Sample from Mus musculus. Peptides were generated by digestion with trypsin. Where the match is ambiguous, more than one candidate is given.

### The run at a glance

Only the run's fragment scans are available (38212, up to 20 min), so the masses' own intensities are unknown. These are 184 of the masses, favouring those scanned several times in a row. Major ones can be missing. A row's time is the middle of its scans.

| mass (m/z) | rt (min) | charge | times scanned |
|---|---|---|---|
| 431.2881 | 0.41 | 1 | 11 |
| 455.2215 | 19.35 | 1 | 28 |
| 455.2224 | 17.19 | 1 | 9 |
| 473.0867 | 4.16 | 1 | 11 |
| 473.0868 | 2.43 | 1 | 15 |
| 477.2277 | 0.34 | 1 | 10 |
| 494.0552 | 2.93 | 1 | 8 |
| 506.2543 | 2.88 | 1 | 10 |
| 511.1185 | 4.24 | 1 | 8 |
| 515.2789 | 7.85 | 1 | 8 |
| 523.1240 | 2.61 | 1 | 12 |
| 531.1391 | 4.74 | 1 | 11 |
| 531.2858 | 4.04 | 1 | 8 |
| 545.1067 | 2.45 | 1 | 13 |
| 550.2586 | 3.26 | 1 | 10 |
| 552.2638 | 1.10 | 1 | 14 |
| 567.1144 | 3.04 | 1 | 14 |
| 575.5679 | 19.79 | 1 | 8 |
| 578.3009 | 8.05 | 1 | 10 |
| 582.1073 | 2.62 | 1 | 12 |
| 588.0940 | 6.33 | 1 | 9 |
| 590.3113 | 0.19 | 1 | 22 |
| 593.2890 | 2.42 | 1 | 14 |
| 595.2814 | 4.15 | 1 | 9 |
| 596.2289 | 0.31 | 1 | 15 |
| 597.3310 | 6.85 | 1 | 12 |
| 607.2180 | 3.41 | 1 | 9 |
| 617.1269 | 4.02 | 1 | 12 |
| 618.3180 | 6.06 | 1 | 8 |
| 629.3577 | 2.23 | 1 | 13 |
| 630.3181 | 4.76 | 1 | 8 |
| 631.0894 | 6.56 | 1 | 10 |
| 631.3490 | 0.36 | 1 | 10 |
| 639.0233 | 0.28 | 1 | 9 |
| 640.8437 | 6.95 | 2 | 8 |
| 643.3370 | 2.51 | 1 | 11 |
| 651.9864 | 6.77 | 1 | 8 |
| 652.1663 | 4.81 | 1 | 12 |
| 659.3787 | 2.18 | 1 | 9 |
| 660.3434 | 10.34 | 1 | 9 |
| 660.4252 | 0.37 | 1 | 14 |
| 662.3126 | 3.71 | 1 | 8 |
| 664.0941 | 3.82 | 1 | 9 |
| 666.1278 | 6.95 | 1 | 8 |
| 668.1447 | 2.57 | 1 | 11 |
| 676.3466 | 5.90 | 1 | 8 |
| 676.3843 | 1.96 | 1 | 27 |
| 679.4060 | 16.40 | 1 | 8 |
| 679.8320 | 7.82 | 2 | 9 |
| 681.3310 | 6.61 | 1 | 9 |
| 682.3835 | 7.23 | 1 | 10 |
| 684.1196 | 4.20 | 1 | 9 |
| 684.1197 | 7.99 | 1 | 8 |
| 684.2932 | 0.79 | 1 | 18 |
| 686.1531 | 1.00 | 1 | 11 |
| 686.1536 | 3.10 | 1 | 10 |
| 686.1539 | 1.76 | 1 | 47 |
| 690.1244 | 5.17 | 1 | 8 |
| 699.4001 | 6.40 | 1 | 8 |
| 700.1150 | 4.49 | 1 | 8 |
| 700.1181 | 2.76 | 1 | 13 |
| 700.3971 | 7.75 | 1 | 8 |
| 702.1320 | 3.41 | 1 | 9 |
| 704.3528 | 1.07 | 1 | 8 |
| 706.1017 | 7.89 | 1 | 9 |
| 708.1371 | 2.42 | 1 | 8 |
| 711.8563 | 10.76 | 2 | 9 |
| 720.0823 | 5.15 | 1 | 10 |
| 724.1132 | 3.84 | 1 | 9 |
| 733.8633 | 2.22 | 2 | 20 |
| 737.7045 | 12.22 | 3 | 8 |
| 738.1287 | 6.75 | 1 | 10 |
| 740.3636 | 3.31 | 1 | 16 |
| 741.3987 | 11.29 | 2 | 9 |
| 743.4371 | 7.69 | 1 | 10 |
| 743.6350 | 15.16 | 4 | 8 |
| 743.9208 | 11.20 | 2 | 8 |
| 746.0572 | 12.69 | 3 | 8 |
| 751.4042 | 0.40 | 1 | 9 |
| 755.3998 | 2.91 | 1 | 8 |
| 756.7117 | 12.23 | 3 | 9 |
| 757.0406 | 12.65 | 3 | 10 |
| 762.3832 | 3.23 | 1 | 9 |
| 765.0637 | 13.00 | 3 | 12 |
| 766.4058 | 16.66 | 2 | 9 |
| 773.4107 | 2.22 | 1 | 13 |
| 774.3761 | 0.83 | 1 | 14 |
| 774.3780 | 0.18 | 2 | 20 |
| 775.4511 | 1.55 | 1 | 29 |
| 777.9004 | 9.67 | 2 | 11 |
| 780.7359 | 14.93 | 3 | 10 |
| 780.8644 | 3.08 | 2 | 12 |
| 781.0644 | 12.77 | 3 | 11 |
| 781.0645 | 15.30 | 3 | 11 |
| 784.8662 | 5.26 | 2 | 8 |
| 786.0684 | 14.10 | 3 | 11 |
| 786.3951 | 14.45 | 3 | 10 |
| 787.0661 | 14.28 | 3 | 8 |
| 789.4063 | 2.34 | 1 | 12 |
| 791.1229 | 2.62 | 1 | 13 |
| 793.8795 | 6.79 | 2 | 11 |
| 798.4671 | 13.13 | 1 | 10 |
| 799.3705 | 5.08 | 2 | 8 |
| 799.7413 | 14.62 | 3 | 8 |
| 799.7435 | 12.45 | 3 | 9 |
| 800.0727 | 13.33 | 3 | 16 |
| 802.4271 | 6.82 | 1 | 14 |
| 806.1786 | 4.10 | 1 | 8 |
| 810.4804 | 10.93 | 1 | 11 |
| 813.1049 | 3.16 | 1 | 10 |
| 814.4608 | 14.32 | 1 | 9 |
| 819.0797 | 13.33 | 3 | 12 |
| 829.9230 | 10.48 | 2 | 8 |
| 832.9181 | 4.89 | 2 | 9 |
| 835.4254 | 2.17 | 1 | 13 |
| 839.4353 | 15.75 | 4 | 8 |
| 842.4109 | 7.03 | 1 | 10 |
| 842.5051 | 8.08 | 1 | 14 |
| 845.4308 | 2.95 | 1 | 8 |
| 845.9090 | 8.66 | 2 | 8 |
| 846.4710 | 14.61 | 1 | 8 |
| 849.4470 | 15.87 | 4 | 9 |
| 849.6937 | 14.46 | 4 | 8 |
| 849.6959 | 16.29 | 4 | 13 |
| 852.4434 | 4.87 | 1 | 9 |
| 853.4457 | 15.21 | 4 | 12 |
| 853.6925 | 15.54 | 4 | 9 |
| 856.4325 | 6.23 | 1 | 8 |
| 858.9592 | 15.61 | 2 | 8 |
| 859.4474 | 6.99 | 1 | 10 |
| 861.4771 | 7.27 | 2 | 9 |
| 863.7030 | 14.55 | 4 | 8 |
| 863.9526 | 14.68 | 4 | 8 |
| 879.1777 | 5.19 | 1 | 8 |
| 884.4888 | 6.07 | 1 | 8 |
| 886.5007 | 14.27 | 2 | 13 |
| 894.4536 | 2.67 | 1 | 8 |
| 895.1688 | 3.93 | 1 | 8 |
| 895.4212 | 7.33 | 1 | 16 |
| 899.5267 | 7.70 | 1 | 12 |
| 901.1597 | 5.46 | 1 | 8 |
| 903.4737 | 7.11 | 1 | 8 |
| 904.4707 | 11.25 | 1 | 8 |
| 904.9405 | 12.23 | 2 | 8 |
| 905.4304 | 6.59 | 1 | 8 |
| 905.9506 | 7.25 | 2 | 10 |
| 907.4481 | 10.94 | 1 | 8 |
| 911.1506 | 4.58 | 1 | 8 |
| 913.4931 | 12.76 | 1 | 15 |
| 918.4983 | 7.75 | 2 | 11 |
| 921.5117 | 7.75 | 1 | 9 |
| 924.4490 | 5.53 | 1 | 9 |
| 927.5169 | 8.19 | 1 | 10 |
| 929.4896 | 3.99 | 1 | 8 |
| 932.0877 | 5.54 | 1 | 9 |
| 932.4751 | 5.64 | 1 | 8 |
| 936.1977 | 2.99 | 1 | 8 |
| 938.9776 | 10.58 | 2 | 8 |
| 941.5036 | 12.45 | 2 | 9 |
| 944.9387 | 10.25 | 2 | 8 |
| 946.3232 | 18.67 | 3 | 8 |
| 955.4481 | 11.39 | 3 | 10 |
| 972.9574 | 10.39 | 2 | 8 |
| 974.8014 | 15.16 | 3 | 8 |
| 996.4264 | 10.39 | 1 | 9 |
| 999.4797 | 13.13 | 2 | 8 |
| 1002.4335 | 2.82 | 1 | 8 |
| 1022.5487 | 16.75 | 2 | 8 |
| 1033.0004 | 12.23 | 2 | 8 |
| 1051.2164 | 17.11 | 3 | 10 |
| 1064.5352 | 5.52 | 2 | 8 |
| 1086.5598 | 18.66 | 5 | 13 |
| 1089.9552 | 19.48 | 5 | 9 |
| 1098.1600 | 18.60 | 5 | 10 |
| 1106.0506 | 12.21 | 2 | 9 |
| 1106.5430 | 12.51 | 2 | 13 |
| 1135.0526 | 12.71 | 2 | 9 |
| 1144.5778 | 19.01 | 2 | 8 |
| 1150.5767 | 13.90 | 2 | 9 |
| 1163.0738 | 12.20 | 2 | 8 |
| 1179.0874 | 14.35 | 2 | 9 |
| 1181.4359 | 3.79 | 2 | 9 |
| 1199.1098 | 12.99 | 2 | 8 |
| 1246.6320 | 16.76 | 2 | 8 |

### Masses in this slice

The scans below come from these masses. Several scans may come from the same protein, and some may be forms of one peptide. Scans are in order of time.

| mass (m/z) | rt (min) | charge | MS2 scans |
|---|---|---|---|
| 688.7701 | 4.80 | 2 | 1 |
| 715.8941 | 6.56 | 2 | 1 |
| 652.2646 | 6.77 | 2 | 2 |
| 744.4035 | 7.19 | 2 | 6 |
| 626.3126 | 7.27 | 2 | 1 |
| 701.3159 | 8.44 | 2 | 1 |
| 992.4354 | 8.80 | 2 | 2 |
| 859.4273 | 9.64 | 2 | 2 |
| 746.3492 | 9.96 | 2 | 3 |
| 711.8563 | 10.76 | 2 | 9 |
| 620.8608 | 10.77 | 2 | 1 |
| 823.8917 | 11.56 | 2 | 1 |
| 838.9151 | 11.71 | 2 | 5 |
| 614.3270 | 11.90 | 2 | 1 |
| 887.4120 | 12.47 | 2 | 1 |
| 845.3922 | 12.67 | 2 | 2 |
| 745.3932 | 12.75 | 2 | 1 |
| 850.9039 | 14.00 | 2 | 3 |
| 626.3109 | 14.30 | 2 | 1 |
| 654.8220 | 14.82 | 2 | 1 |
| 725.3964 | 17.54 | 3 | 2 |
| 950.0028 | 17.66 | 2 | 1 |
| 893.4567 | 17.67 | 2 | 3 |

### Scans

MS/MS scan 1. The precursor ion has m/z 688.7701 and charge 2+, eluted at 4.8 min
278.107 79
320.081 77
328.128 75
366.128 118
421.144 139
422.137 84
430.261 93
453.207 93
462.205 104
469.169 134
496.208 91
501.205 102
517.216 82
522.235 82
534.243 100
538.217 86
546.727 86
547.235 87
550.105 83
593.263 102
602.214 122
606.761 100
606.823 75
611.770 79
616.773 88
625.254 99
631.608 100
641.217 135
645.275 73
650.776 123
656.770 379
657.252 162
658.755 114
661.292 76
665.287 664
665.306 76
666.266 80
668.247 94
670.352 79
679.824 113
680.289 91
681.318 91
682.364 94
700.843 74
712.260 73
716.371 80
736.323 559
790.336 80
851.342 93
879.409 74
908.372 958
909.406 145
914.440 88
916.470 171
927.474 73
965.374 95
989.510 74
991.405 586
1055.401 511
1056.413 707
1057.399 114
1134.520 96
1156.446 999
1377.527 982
Shortlist:
1. (cam)-YTM(ox)GDAPDYDR	probable
Source protein: Glutathione S-transferase Mu 2 (Gstm2, P15626) (or a close relative)
Peak annotations: 453.207 = y3, 469.169 = b3, 641.217 = b5, 656.770 = parent-64(2+), 665.287 = y5, 712.260 = b6, 736.323 = y6, 851.342 = y7, 908.372 = y8, 991.405 = y9-64, 1055.401 = y9, 1156.446 = y10

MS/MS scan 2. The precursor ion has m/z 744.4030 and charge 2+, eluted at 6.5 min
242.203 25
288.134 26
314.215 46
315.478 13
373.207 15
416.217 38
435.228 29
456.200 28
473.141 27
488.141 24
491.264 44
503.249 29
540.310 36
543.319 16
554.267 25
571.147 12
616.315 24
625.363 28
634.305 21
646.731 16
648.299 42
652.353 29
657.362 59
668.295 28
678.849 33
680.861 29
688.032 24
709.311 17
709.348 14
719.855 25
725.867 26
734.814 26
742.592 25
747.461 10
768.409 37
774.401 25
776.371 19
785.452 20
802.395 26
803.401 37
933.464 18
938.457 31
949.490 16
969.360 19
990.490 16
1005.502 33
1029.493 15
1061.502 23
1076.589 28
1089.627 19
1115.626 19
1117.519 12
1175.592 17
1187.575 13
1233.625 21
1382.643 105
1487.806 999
Shortlist: unidentified

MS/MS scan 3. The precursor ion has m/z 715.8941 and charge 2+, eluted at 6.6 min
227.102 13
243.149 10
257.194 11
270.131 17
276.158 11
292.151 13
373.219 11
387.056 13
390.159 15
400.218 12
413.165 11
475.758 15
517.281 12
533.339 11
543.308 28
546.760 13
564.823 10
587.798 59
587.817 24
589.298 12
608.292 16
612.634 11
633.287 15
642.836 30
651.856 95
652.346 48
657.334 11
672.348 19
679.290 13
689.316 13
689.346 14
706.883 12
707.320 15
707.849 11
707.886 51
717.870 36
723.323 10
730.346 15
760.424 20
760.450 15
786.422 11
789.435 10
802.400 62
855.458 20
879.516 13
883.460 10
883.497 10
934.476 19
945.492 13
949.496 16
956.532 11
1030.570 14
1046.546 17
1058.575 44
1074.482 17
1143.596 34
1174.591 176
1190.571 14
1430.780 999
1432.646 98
Shortlist:
1. KKPEYLEGLPEK	secure
Source protein: Glutathione S-transferase Mu 2 (Gstm2, P15626)
Peak annotations: 257.194 = b2, 390.159 = int(PEY), 543.308 = y5, 587.798 = y10(2+), 642.836 = b11(2+), 672.348 = y6, 706.883 = parent-18(2+), 945.492 = b8, 1058.575 = b9, 1174.591 = y10, 1430.780 = parent

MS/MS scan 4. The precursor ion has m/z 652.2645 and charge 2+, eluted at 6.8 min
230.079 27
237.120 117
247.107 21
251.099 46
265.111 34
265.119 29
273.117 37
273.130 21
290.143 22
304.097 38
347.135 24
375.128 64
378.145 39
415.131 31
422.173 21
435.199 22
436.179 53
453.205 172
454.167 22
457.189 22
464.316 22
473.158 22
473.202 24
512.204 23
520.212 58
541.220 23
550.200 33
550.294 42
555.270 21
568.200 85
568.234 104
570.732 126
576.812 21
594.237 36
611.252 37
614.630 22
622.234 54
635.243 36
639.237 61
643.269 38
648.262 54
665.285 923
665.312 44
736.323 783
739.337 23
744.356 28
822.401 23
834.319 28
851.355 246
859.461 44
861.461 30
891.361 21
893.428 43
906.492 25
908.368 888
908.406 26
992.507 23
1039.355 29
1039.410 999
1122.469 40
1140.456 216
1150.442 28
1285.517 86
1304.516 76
Relative to scan 1, this peptide measures about 73.01 Da lighter. Shared peaks include that scan's y3, y5, y6, y7 and y8. Shifted by that mass: that scan's b5 to 568.200, b6 to 639.237.
Shortlist:
1. YTMGDAPDYDR	secure
Source protein: Glutathione S-transferase Mu 2 (Gstm2, P15626) (or a close relative)
Peak annotations: 237.120 = a2, 247.107 = b2-18, 265.119 = b2, 273.117 = y2-17, 290.143 = y2, 304.097 = int(MGD), 378.145 = b3-18, 435.199 = y3-18, 436.179 = y3-17, 453.205 = y3, 520.212 = y9(2+), 550.200 = b5-18, 568.200 = b5, 568.234 = y4, 570.732 = y10(2+), 639.237 = b6, 643.269 = parent-18(2+), 648.262 = y5-17, 665.285 = y5, 736.323 = y6, 834.319 = y7-17, 851.355 = y7, 908.368 = y8, 1039.410 = y9, 1140.456 = y10

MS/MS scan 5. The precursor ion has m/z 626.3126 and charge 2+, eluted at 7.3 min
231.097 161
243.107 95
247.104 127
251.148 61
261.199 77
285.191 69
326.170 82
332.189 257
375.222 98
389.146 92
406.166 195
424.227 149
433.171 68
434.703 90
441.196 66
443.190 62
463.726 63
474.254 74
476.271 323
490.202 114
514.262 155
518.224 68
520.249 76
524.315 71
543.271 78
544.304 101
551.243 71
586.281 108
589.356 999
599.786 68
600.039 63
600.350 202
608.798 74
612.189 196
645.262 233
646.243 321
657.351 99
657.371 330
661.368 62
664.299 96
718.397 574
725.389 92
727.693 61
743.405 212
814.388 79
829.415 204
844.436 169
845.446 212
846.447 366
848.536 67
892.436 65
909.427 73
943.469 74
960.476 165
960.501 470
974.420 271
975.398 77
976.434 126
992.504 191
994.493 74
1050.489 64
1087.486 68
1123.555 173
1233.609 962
Shortlist:
1. QYNQEITDLK	secure
Source protein: Piwi-like protein 1 (Piwil1, Q9JMB7)
Peak annotations: 243.107 = int(NQ), 375.222 = y3, 389.146 = b3-17, 406.166 = b3, 476.271 = y4, 589.356 = y5, 645.262 = b5-18, 646.243 = b5-17, 718.397 = y6, 829.415 = y7-17, 846.447 = y7, 943.469 = y8-17, 960.501 = y8, 974.420 = b8-18, 975.398 = b8-17, 1087.486 = b9-18, 1123.555 = y9

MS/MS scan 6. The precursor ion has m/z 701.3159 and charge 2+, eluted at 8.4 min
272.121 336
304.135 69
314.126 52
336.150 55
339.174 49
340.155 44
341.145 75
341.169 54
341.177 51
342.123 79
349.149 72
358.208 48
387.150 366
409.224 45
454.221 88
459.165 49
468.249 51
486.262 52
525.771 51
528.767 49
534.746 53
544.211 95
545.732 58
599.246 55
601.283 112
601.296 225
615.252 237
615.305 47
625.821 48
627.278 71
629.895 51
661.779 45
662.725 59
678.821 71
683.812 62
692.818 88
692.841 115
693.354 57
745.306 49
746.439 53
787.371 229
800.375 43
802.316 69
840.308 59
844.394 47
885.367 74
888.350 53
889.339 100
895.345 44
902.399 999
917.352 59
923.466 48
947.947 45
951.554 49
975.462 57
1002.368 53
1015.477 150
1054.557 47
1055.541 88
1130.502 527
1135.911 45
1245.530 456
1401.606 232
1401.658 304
Shortlist:
1. (cam)-VDDIDWDQNPK	probable
Source protein: Piwi-like protein 1 (Piwil1, Q9JMB7)
Peak annotations: 272.121 = b2, 341.177 = y3-17, 358.208 = y3, 387.150 = b3, 486.262 = y4, 544.211 = int(WDQN), 601.296 = y5, 615.252 = b5, 787.371 = y6, 885.367 = y7-17, 902.399 = y7, 1015.477 = y8, 1130.502 = y9, 1245.530 = y10

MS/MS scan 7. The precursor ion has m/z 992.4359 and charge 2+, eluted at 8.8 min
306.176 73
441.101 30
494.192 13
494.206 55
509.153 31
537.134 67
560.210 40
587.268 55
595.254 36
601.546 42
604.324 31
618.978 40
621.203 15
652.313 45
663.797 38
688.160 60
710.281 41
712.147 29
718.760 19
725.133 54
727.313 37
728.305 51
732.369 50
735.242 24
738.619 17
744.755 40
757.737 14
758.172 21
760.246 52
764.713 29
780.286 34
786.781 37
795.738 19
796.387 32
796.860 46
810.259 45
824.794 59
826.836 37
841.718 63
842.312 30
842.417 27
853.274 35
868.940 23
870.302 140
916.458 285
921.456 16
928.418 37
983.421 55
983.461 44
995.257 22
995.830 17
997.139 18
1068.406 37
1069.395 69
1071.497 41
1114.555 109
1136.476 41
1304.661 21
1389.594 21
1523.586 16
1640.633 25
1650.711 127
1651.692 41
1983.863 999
Shortlist:
1. (cam)-YLC(cam)TDC(cam)PTPSQC(cam)VVAR	favoured
Source protein: Piwi-like protein 1 (Piwil1, Q9JMB7), if the peptide is right
Peak annotations: 306.176 = a2, 494.206 = b3, 595.254 = b4, 604.324 = y5, 710.281 = b5, 732.369 = y6, 842.312 = a6, 870.302 = b6, 916.458 = y8, 983.421 = parent-18(2+), 1068.406 = b8, 1114.555 = y10, 1523.586 = b12-17, 1650.711 = y14, 1983.863 = parent

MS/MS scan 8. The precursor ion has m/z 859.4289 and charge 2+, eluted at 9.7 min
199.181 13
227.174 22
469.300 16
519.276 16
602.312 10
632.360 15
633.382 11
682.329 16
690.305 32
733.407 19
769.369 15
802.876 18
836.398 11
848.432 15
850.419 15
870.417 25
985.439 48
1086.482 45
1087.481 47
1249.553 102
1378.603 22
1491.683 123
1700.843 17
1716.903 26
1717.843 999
Shortlist:
1. LLLEYTDTSYEDKK	secure
Source protein: Glutathione S-transferase Mu 2 (Gstm2, P15626)
Peak annotations: 199.181 = a2, 227.174 = b2, 469.300 = b4, 519.276 = y4, 632.360 = b5, 682.329 = y5, 733.407 = b6, 769.369 = y6, 802.876 = y13(2+), 848.432 = b7, 850.419 = parent-18(2+), 870.417 = y7, 985.439 = y8, 1086.482 = y9, 1087.481 = y9 13C, 1249.553 = y10, 1378.603 = y11, 1491.683 = y12, 1717.843 = parent

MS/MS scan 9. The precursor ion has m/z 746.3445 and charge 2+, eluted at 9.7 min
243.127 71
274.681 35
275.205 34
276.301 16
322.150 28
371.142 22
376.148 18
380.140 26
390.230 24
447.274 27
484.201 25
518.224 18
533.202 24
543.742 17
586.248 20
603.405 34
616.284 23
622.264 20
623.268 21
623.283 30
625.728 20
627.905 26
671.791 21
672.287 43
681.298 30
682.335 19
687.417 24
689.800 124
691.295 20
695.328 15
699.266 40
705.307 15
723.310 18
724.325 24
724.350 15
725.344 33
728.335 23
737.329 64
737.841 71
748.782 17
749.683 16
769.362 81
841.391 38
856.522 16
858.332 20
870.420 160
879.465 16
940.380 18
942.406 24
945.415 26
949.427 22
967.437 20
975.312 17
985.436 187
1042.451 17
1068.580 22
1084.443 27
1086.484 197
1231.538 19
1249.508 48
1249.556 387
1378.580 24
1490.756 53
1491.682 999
Against scan 8, this peptide measures about 226.17 Da lighter. The peaks in common include that scan's y5, y6, y7, y8, y9, y10 and y11. Moved by the same mass, divided by the ion's charge: that scan's b4 to 243.127 (b2 here), b7 to 622.264 (b5 here), y13(2+) to 689.800 (y11(2+) here).
Shortlist:
1. LEYTDTSYEDKK	secure
Source protein: Glutathione S-transferase Mu 2 (Gstm2, P15626)
Peak annotations: 243.127 = b2, 275.205 = y2, 380.140 = int(YTD), 390.230 = y3, 543.742 = y9(2+), 616.284 = y10-18(2+), 622.264 = b5, 681.298 = y11-17(2+), 682.335 = y5, 689.800 = y11(2+), 705.307 = b6-18, 723.310 = b6, 737.329 = parent-18(2+), 769.362 = y6, 870.420 = y7, 967.437 = y8-18, 985.436 = y8, 1084.443 = b9-18, 1086.484 = y9, 1231.538 = y10-18, 1249.556 = y10, 1378.580 = y11

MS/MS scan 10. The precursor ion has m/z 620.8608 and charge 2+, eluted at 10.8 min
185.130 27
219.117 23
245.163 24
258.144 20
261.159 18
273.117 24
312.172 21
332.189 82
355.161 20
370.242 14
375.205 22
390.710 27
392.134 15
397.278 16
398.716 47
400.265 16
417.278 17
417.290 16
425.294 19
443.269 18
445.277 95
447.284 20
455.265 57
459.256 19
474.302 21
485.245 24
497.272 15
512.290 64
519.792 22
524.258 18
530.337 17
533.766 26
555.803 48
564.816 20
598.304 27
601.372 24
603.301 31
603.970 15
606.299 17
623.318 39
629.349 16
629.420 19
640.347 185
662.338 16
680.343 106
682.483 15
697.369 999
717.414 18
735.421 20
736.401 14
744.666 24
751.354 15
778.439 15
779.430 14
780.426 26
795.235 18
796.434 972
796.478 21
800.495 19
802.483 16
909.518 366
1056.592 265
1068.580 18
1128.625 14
Shortlist:
1. LAFLVGQSIHR	secure
Source protein: Piwi-like protein 1 (Piwil1, Q9JMB7)
Peak annotations: 185.130 = b2, 261.159 = int(FL), 273.117 = int(GQS), 312.172 = y2, 332.189 = b3, 398.716 = y7(2+), 445.277 = b4, 455.265 = y8(2+), 512.290 = y4, 519.792 = y9-18(2+), 555.803 = y10-17(2+), 601.372 = b6, 623.318 = y5-17, 640.347 = y5, 680.343 = y6-17, 697.369 = y6, 778.439 = y7-18, 796.434 = y7, 909.518 = y8, 1056.592 = y9

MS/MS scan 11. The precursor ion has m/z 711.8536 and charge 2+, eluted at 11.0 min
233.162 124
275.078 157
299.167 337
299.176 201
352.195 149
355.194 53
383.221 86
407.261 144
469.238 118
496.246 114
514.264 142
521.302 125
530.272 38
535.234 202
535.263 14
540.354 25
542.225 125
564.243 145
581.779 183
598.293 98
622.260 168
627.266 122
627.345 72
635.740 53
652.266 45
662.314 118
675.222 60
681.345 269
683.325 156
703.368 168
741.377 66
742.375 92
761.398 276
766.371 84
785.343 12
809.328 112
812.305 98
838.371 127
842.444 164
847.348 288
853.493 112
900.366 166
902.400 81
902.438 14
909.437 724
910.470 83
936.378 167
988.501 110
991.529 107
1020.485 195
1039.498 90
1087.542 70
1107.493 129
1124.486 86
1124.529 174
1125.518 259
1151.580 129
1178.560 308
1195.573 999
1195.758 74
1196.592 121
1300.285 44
Shortlist:
1. (cam)-AVASQLDC(cam)NFLK	favoured
Source protein: 26S proteasome regulatory subunit 10B (Psmc6, P62334), if the peptide is right
Peak annotations: 275.078 = int(C(cam)N), 299.167 = b3, 407.261 = y3, 496.246 = b5-18, 514.264 = b5, 521.302 = y4, 535.234 = int(C(cam)NFL), 598.293 = y10(2+), 627.345 = b6, 681.345 = y5, 742.375 = b7, 902.400 = b8, 909.437 = y7, 1020.485 = y8-17, 1107.493 = y9-17, 1124.529 = y9, 1178.560 = y10-17, 1195.573 = y10

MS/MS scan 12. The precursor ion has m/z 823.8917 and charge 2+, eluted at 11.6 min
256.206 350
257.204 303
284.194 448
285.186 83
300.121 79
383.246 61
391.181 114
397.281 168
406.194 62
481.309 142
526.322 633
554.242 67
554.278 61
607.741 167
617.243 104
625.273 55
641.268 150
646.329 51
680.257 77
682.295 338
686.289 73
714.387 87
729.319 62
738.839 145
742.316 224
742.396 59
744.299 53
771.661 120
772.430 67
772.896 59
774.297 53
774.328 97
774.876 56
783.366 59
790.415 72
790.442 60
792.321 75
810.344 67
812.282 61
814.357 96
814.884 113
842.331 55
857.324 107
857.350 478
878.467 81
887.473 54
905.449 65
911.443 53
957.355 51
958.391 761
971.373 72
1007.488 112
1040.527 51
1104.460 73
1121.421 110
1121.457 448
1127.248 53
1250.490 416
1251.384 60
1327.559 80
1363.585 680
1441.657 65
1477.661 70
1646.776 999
Shortlist:
1. (cam)-LLLEYTDTSYEDK	probable
Source protein: Glutathione S-transferase Mu 2 (Gstm2, P15626)
Peak annotations: 256.206 = a2, 284.194 = b2, 391.181 = y3, 397.281 = b3, 406.194 = int(LEY), 526.322 = b4, 554.242 = y4, 617.243 = y10-17(2+), 641.268 = y5, 682.295 = y11(2+), 738.839 = y12(2+), 742.316 = y6, 772.430 = b6-18, 790.442 = b6, 814.884 = parent-18(2+), 857.350 = y7, 905.449 = b7, 958.391 = y8, 1121.457 = y9, 1250.490 = y10, 1363.585 = y11, 1646.776 = parent

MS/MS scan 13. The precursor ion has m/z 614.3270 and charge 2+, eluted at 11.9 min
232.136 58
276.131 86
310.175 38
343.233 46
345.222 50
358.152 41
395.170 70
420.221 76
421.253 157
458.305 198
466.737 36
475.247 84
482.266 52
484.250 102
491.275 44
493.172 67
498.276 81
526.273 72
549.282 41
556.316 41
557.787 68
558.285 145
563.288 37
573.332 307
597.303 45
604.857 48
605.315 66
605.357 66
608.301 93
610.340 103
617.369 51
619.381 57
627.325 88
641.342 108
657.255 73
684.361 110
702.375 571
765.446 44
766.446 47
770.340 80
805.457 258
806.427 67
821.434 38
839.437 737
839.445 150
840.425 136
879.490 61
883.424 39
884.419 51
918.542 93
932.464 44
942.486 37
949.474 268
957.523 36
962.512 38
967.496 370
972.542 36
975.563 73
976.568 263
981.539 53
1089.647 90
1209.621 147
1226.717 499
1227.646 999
Shortlist:
1. LFQHEDLIGR	secure
Source protein: Piwi-like protein 1 (Piwil1, Q9JMB7)
Peak annotations: 232.136 = y2, 276.131 = int(FQ), 345.222 = y3, 420.221 = y7(2+), 458.305 = y4, 475.247 = y8-18(2+), 484.250 = y8(2+), 498.276 = a4, 526.273 = b4, 557.787 = y9(2+), 573.332 = y5, 605.315 = parent-18(2+), 684.361 = y6-18, 702.375 = y6, 770.340 = b6, 821.434 = y7-18, 839.437 = y7, 883.424 = b7, 949.474 = y8-18, 967.496 = y8, 1227.646 = parent

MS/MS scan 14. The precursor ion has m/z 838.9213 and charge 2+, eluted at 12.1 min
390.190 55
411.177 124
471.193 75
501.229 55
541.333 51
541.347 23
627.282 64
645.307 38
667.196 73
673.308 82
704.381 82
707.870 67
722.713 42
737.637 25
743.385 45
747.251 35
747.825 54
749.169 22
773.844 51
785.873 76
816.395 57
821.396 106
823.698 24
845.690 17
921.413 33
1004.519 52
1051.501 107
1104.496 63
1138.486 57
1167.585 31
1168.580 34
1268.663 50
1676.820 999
Shortlist:
1. LC(cam)HVYYNWPGVIR	probable
Source protein: Piwi-like protein 1 (Piwil1, Q9JMB7)
Peak annotations: 411.177 = b3, 541.347 = y5, 673.308 = b5, 1004.519 = y8, 1167.585 = y9, 1168.580 = y9 13C, 1676.820 = parent

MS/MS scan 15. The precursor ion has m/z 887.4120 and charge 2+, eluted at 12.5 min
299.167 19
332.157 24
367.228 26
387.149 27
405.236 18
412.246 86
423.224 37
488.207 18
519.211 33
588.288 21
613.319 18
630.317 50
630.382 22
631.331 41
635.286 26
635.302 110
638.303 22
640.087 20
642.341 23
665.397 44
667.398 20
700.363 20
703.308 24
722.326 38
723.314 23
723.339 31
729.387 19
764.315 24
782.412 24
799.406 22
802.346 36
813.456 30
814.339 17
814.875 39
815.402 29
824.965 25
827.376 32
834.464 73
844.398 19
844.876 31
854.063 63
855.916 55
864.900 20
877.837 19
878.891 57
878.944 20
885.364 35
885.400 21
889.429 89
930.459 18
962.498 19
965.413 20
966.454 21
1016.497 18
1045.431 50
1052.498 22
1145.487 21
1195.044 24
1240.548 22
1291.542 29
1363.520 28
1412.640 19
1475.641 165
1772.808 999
Shortlist:
1. (cam)-IQLAM(ox)VC(cam)YSPDFEK	probable
Source protein: Glutathione S-transferase Mu 2 (Gstm2, P15626)
Peak annotations: 299.167 = b2, 423.224 = y3, 630.317 = b5, 635.302 = y5, 665.397 = b6-64, 722.326 = y6, 729.387 = b6, 802.346 = y13(2+), 878.891 = parent-17(2+), 885.400 = y7, 889.429 = b7, 1045.431 = y8, 1052.498 = b8, 1291.542 = y10, 1475.641 = y12

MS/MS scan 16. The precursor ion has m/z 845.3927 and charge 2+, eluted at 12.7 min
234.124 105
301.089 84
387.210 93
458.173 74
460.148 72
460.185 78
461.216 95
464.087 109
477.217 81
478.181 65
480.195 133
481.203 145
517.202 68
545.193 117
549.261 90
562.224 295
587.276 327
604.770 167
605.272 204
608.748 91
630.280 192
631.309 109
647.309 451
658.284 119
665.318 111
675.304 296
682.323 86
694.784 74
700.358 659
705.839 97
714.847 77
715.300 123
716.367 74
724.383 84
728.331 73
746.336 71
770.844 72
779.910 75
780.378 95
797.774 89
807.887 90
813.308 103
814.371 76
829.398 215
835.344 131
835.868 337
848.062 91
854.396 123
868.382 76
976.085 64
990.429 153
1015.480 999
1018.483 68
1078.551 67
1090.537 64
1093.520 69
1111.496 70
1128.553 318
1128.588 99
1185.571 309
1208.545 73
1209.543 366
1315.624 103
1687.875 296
Shortlist:
1. (cam)-GFNEGLWEIDNNPK	uncertain
2. GFNE(cam)GLWEIDNNPK	outside chance
Too few site-determining ions to place the modification firmly.
Source protein: PC4 and SFRS1-interacting protein (Psip1, Q99JF8), if the peptide is right
Peak annotations, assuming the first: 234.124 = a2, 545.193 = b5-17, 562.224 = b5, 587.276 = y5, 647.309 = a6, 658.284 = b6-17, 675.304 = b6, 700.358 = y6, 705.839 = y12-18(2+), 714.847 = y12(2+), 829.398 = y7, 990.429 = b8, 1015.480 = y8, 1128.553 = y9, 1185.571 = y10

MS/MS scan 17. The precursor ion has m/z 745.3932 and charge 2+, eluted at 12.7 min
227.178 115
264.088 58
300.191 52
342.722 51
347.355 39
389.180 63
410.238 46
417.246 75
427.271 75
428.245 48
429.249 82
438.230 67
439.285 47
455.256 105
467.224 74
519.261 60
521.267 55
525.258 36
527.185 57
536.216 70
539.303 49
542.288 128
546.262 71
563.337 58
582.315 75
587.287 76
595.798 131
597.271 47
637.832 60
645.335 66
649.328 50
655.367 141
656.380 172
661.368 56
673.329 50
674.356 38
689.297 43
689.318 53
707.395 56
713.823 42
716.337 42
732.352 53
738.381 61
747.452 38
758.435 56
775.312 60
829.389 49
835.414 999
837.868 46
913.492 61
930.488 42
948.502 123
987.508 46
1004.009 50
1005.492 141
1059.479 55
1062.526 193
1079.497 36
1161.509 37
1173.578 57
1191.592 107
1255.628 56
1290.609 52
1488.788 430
Shortlist:
1. TVVQNIPDFDTIK	secure
Source protein: Protein kintoun (Dnaaf2, Q8BPI1)
Peak annotations: 300.191 = b3, 410.238 = b4-18, 428.245 = b4, 455.256 = int(VQNI), 525.258 = b5-17, 542.288 = b5, 587.287 = y10-17(2+), 595.798 = y10(2+), 645.335 = y11(2+), 655.367 = b6, 738.381 = y6, 835.414 = y7, 930.488 = y8-18, 948.502 = y8, 1062.526 = y9, 1173.578 = y10-17

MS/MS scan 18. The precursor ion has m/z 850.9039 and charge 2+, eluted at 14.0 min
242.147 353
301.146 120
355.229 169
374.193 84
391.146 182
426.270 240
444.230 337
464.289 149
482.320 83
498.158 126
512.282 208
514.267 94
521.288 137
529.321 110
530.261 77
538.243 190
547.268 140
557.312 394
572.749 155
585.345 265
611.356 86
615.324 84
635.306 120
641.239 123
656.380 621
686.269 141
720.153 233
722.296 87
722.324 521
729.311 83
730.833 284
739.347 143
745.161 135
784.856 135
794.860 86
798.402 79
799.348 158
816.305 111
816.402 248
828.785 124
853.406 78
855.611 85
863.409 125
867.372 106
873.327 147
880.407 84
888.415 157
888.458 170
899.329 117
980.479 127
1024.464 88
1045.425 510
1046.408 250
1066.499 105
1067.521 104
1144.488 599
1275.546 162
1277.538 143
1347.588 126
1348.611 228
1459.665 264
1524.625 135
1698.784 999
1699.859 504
Compared with scan 15, the neutral mass is about 73.02 Da lighter. Shared peaks include that scan's y5, y6 and y8. Moved by the same mass: scan 15's b5 to 557.312, b6 to 656.380, b7 to 816.402.
Shortlist:
1. IQLAMVC(cam)YSPDFEK	secure
Source protein: Glutathione S-transferase Mu 2 (Gstm2, P15626)
Peak annotations: 242.147 = b2, 355.229 = b3, 391.146 = int(MVC(cam)), 426.270 = b4, 538.243 = y4, 557.312 = b5, 572.749 = y9(2+), 635.306 = y5, 656.380 = b6, 722.324 = y6, 798.402 = b7-18, 816.402 = b7, 867.372 = y7-18, 1045.425 = y8, 1066.499 = b9, 1144.488 = y9, 1275.546 = y10, 1459.665 = y12

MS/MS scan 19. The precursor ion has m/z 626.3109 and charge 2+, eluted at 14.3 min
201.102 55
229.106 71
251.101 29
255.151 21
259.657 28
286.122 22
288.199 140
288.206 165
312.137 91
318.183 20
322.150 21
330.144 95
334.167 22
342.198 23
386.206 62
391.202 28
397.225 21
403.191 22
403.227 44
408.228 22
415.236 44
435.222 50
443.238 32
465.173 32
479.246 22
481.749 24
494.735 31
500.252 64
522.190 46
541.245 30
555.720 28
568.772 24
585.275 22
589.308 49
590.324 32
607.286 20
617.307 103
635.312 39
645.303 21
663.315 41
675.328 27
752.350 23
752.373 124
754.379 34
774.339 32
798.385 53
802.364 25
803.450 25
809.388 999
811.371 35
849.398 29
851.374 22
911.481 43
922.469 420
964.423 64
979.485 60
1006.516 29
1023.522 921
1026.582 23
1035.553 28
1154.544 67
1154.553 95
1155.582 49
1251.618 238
Shortlist:
1. PMTLGYWDIR	secure
Source protein: Glutathione S-transferase Mu 2 (Gstm2, P15626) (or a close relative)
Peak annotations: 201.102 = a2, 288.206 = y2, 312.137 = b3-18, 330.144 = b3, 386.206 = y3-17, 403.227 = y3, 415.236 = a4, 435.222 = int(TLGY), 443.238 = b4, 465.173 = int(YWD), 500.252 = b5, 568.772 = y9-18(2+), 589.308 = y4, 617.307 = parent-18(2+), 645.303 = b6-18, 663.315 = b6, 752.373 = y5, 809.388 = y6, 849.398 = b7, 922.469 = y7, 964.423 = b8, 1006.516 = y8-17, 1023.522 = y8, 1154.553 = y9, 1251.618 = parent

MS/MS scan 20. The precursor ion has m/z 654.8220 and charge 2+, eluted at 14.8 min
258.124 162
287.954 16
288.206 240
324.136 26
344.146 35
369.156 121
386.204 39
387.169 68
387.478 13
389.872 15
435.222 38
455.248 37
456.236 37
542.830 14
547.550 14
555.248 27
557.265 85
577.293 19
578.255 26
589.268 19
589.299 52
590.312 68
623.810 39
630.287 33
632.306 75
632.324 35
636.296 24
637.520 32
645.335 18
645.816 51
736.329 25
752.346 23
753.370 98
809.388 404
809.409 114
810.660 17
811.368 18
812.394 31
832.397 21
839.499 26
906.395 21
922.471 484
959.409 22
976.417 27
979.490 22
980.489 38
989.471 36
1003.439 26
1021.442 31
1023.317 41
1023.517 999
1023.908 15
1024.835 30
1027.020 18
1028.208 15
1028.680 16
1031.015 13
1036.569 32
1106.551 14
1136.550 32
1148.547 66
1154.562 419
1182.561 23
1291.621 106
Relative to scan 19, this peptide measures about 57.02 Da heavier. Recurring here: scan 19's y2, y4, y6, y7, y8 and y9. Moved by the same mass: scan 19's b3 to 387.169, b5 to 557.265, b8 to 1021.442.
Shortlist:
1. (cam)-PMTLGYWDIR	favoured
Source protein: Glutathione S-transferase Mu 2 (Gstm2, P15626) (or a close relative), if the peptide is right
Peak annotations: 258.124 = a2, 288.206 = y2, 369.156 = b3-18, 386.204 = y3-17, 387.169 = b3, 435.222 = int(TLGY), 557.265 = b5, 578.255 = int(YWDI), 589.299 = y4, 645.816 = parent-18(2+), 809.388 = y6, 906.395 = b7, 922.471 = y7, 1003.439 = b8-18, 1021.442 = b8, 1023.517 = y8, 1136.550 = y9-18, 1154.562 = y9

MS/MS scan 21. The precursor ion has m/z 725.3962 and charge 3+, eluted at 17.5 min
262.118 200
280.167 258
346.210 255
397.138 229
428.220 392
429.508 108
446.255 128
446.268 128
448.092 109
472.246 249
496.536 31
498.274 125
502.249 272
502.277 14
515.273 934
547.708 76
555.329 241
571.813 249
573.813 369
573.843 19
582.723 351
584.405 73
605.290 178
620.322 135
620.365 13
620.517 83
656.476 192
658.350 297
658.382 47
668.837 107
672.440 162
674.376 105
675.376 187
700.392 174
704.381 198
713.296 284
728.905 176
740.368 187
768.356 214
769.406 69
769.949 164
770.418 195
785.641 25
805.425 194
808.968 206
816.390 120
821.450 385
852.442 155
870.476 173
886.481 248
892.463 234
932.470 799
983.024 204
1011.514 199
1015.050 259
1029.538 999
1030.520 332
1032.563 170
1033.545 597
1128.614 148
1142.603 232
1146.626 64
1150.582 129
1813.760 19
Shortlist:
1. FKLGLDFPNLPYLIDGSHK	probable
Source protein: Glutathione S-transferase Mu 2 (Gstm2, P15626) (or a close relative)
Peak annotations: 428.220 = y4, 446.268 = b4, 472.246 = int(FPNL), 515.273 = y9(2+), 571.813 = y10(2+), 620.322 = y11-17(2+), 668.837 = y12-17(2+), 674.376 = b6, 769.406 = y7, 821.450 = b7, 932.470 = y8, 1011.514 = y9-18, 1029.538 = y9, 1032.563 = b9, 1128.614 = b10-17, 1142.603 = y10

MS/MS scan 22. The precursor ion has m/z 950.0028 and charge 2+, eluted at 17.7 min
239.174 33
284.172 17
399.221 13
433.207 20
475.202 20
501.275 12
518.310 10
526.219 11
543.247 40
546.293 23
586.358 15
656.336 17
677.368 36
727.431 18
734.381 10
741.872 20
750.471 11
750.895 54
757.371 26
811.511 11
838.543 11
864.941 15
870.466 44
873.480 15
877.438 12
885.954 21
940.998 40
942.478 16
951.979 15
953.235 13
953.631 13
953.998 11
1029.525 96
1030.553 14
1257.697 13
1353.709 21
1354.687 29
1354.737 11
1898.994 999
Shortlist:
1. LGLDFPNLPYLIDGSHK	probable
Source protein: Glutathione S-transferase Mu 2 (Gstm2, P15626) (or a close relative)
Peak annotations: 284.172 = y2, 399.221 = b4, 433.207 = int(GLDF), 526.219 = y5-17, 543.247 = y5, 546.293 = b5, 656.336 = y6, 677.368 = y12(2+), 750.895 = y13(2+), 757.371 = b7, 864.941 = y15(2+), 870.466 = b8, 940.998 = parent-18(2+), 1029.525 = y9, 1353.709 = y12, 1898.994 = parent

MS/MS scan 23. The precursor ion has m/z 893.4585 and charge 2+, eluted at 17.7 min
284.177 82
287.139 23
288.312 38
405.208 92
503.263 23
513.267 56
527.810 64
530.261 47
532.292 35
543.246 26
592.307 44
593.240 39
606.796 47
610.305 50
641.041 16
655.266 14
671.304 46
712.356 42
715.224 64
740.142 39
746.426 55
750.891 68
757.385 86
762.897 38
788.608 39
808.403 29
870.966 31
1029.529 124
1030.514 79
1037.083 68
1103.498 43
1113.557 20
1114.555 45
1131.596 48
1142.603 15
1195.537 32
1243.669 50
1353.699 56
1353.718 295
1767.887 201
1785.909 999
Compared with scan 22, the neutral mass is about 113.09 Da lighter. The peaks in common include that scan's y5, y9, y12 and y13(2+). Moved by the same mass, divided by the ion's charge: that scan's b8 to 757.385 (b7 here), y15(2+) to 808.403 (y14(2+) here).
Shortlist:
1. GLDFPNLPYLIDGSHK	probable
Source protein: Glutathione S-transferase Mu 2 (Gstm2, P15626) (or a close relative)
Peak annotations: 530.261 = b5, 543.246 = y5, 750.891 = y13(2+), 757.385 = b7, 808.403 = y14(2+), 1029.529 = y9, 1113.557 = b10-17, 1142.603 = y10, 1243.669 = b11, 1353.718 = y12, 1785.909 = parent

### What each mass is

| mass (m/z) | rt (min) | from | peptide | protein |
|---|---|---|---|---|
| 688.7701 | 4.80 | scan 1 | (cam)-YTM(ox)GDAPDYDR | Gstm2 (or a close relative) |
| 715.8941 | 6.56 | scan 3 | KKPEYLEGLPEK | Gstm2 |
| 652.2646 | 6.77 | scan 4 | YTMGDAPDYDR | Gstm2 (or a close relative) |
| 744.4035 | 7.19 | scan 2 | not assigned | - |
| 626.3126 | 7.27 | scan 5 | QYNQEITDLK | Piwil1 |
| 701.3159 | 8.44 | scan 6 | (cam)-VDDIDWDQNPK | Piwil1 |
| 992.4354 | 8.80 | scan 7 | (cam)-YLC(cam)TDC(cam)PTPSQC(cam)VVAR (uncertain) | Piwil1, if the peptide is right |
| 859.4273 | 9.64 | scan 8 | LLLEYTDTSYEDKK | Gstm2 |
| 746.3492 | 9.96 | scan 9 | LEYTDTSYEDKK | Gstm2 |
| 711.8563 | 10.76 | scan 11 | (cam)-AVASQLDC(cam)NFLK (uncertain) | Psmc6, if the peptide is right |
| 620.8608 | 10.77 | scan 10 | LAFLVGQSIHR | Piwil1 |
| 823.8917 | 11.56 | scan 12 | (cam)-LLLEYTDTSYEDK | Gstm2 |
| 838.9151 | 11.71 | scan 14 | LC(cam)HVYYNWPGVIR | Piwil1 |
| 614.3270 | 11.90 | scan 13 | LFQHEDLIGR | Piwil1 |
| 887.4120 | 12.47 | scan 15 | (cam)-IQLAM(ox)VC(cam)YSPDFEK | Gstm2 |
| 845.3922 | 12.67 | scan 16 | (cam)-GFNEGLWEIDNNPK (uncertain) | Psip1, if the peptide is right |
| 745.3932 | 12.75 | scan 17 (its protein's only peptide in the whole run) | TVVQNIPDFDTIK | Dnaaf2 (rests on one peptide) |
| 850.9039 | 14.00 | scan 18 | IQLAMVC(cam)YSPDFEK | Gstm2 |
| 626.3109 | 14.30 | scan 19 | PMTLGYWDIR | Gstm2 (or a close relative) |
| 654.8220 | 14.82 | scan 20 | (cam)-PMTLGYWDIR (uncertain) | Gstm2 (or a close relative), if the peptide is right |
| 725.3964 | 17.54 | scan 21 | FKLGLDFPNLPYLIDGSHK | Gstm2 (or a close relative) |
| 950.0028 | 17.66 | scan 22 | LGLDFPNLPYLIDGSHK | Gstm2 (or a close relative) |
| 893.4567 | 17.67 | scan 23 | GLDFPNLPYLIDGSHK | Gstm2 (or a close relative) |

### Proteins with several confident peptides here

- Scans 1, 3, 4, 8, 9, 12, 15, 18, 19, 21, 22 and 23: 10 peptides of Glutathione S-transferase Mu 2 (Gstm2, P15626). These scans cover residues 2-11, 19-43, 51-69 and 109-134 of its 218 residues. 5 of the peptides could also come from a close relative. Scan 20 may belong here too.
- Scans 5, 6, 10, 13 and 14: 5 peptides of Piwi-like protein 1 (Piwil1, Q9JMB7). These scans cover residues 151-160, 320-330, 350-359, 816-828 and 839-849 of its 862 residues. Scan 7 may belong here too.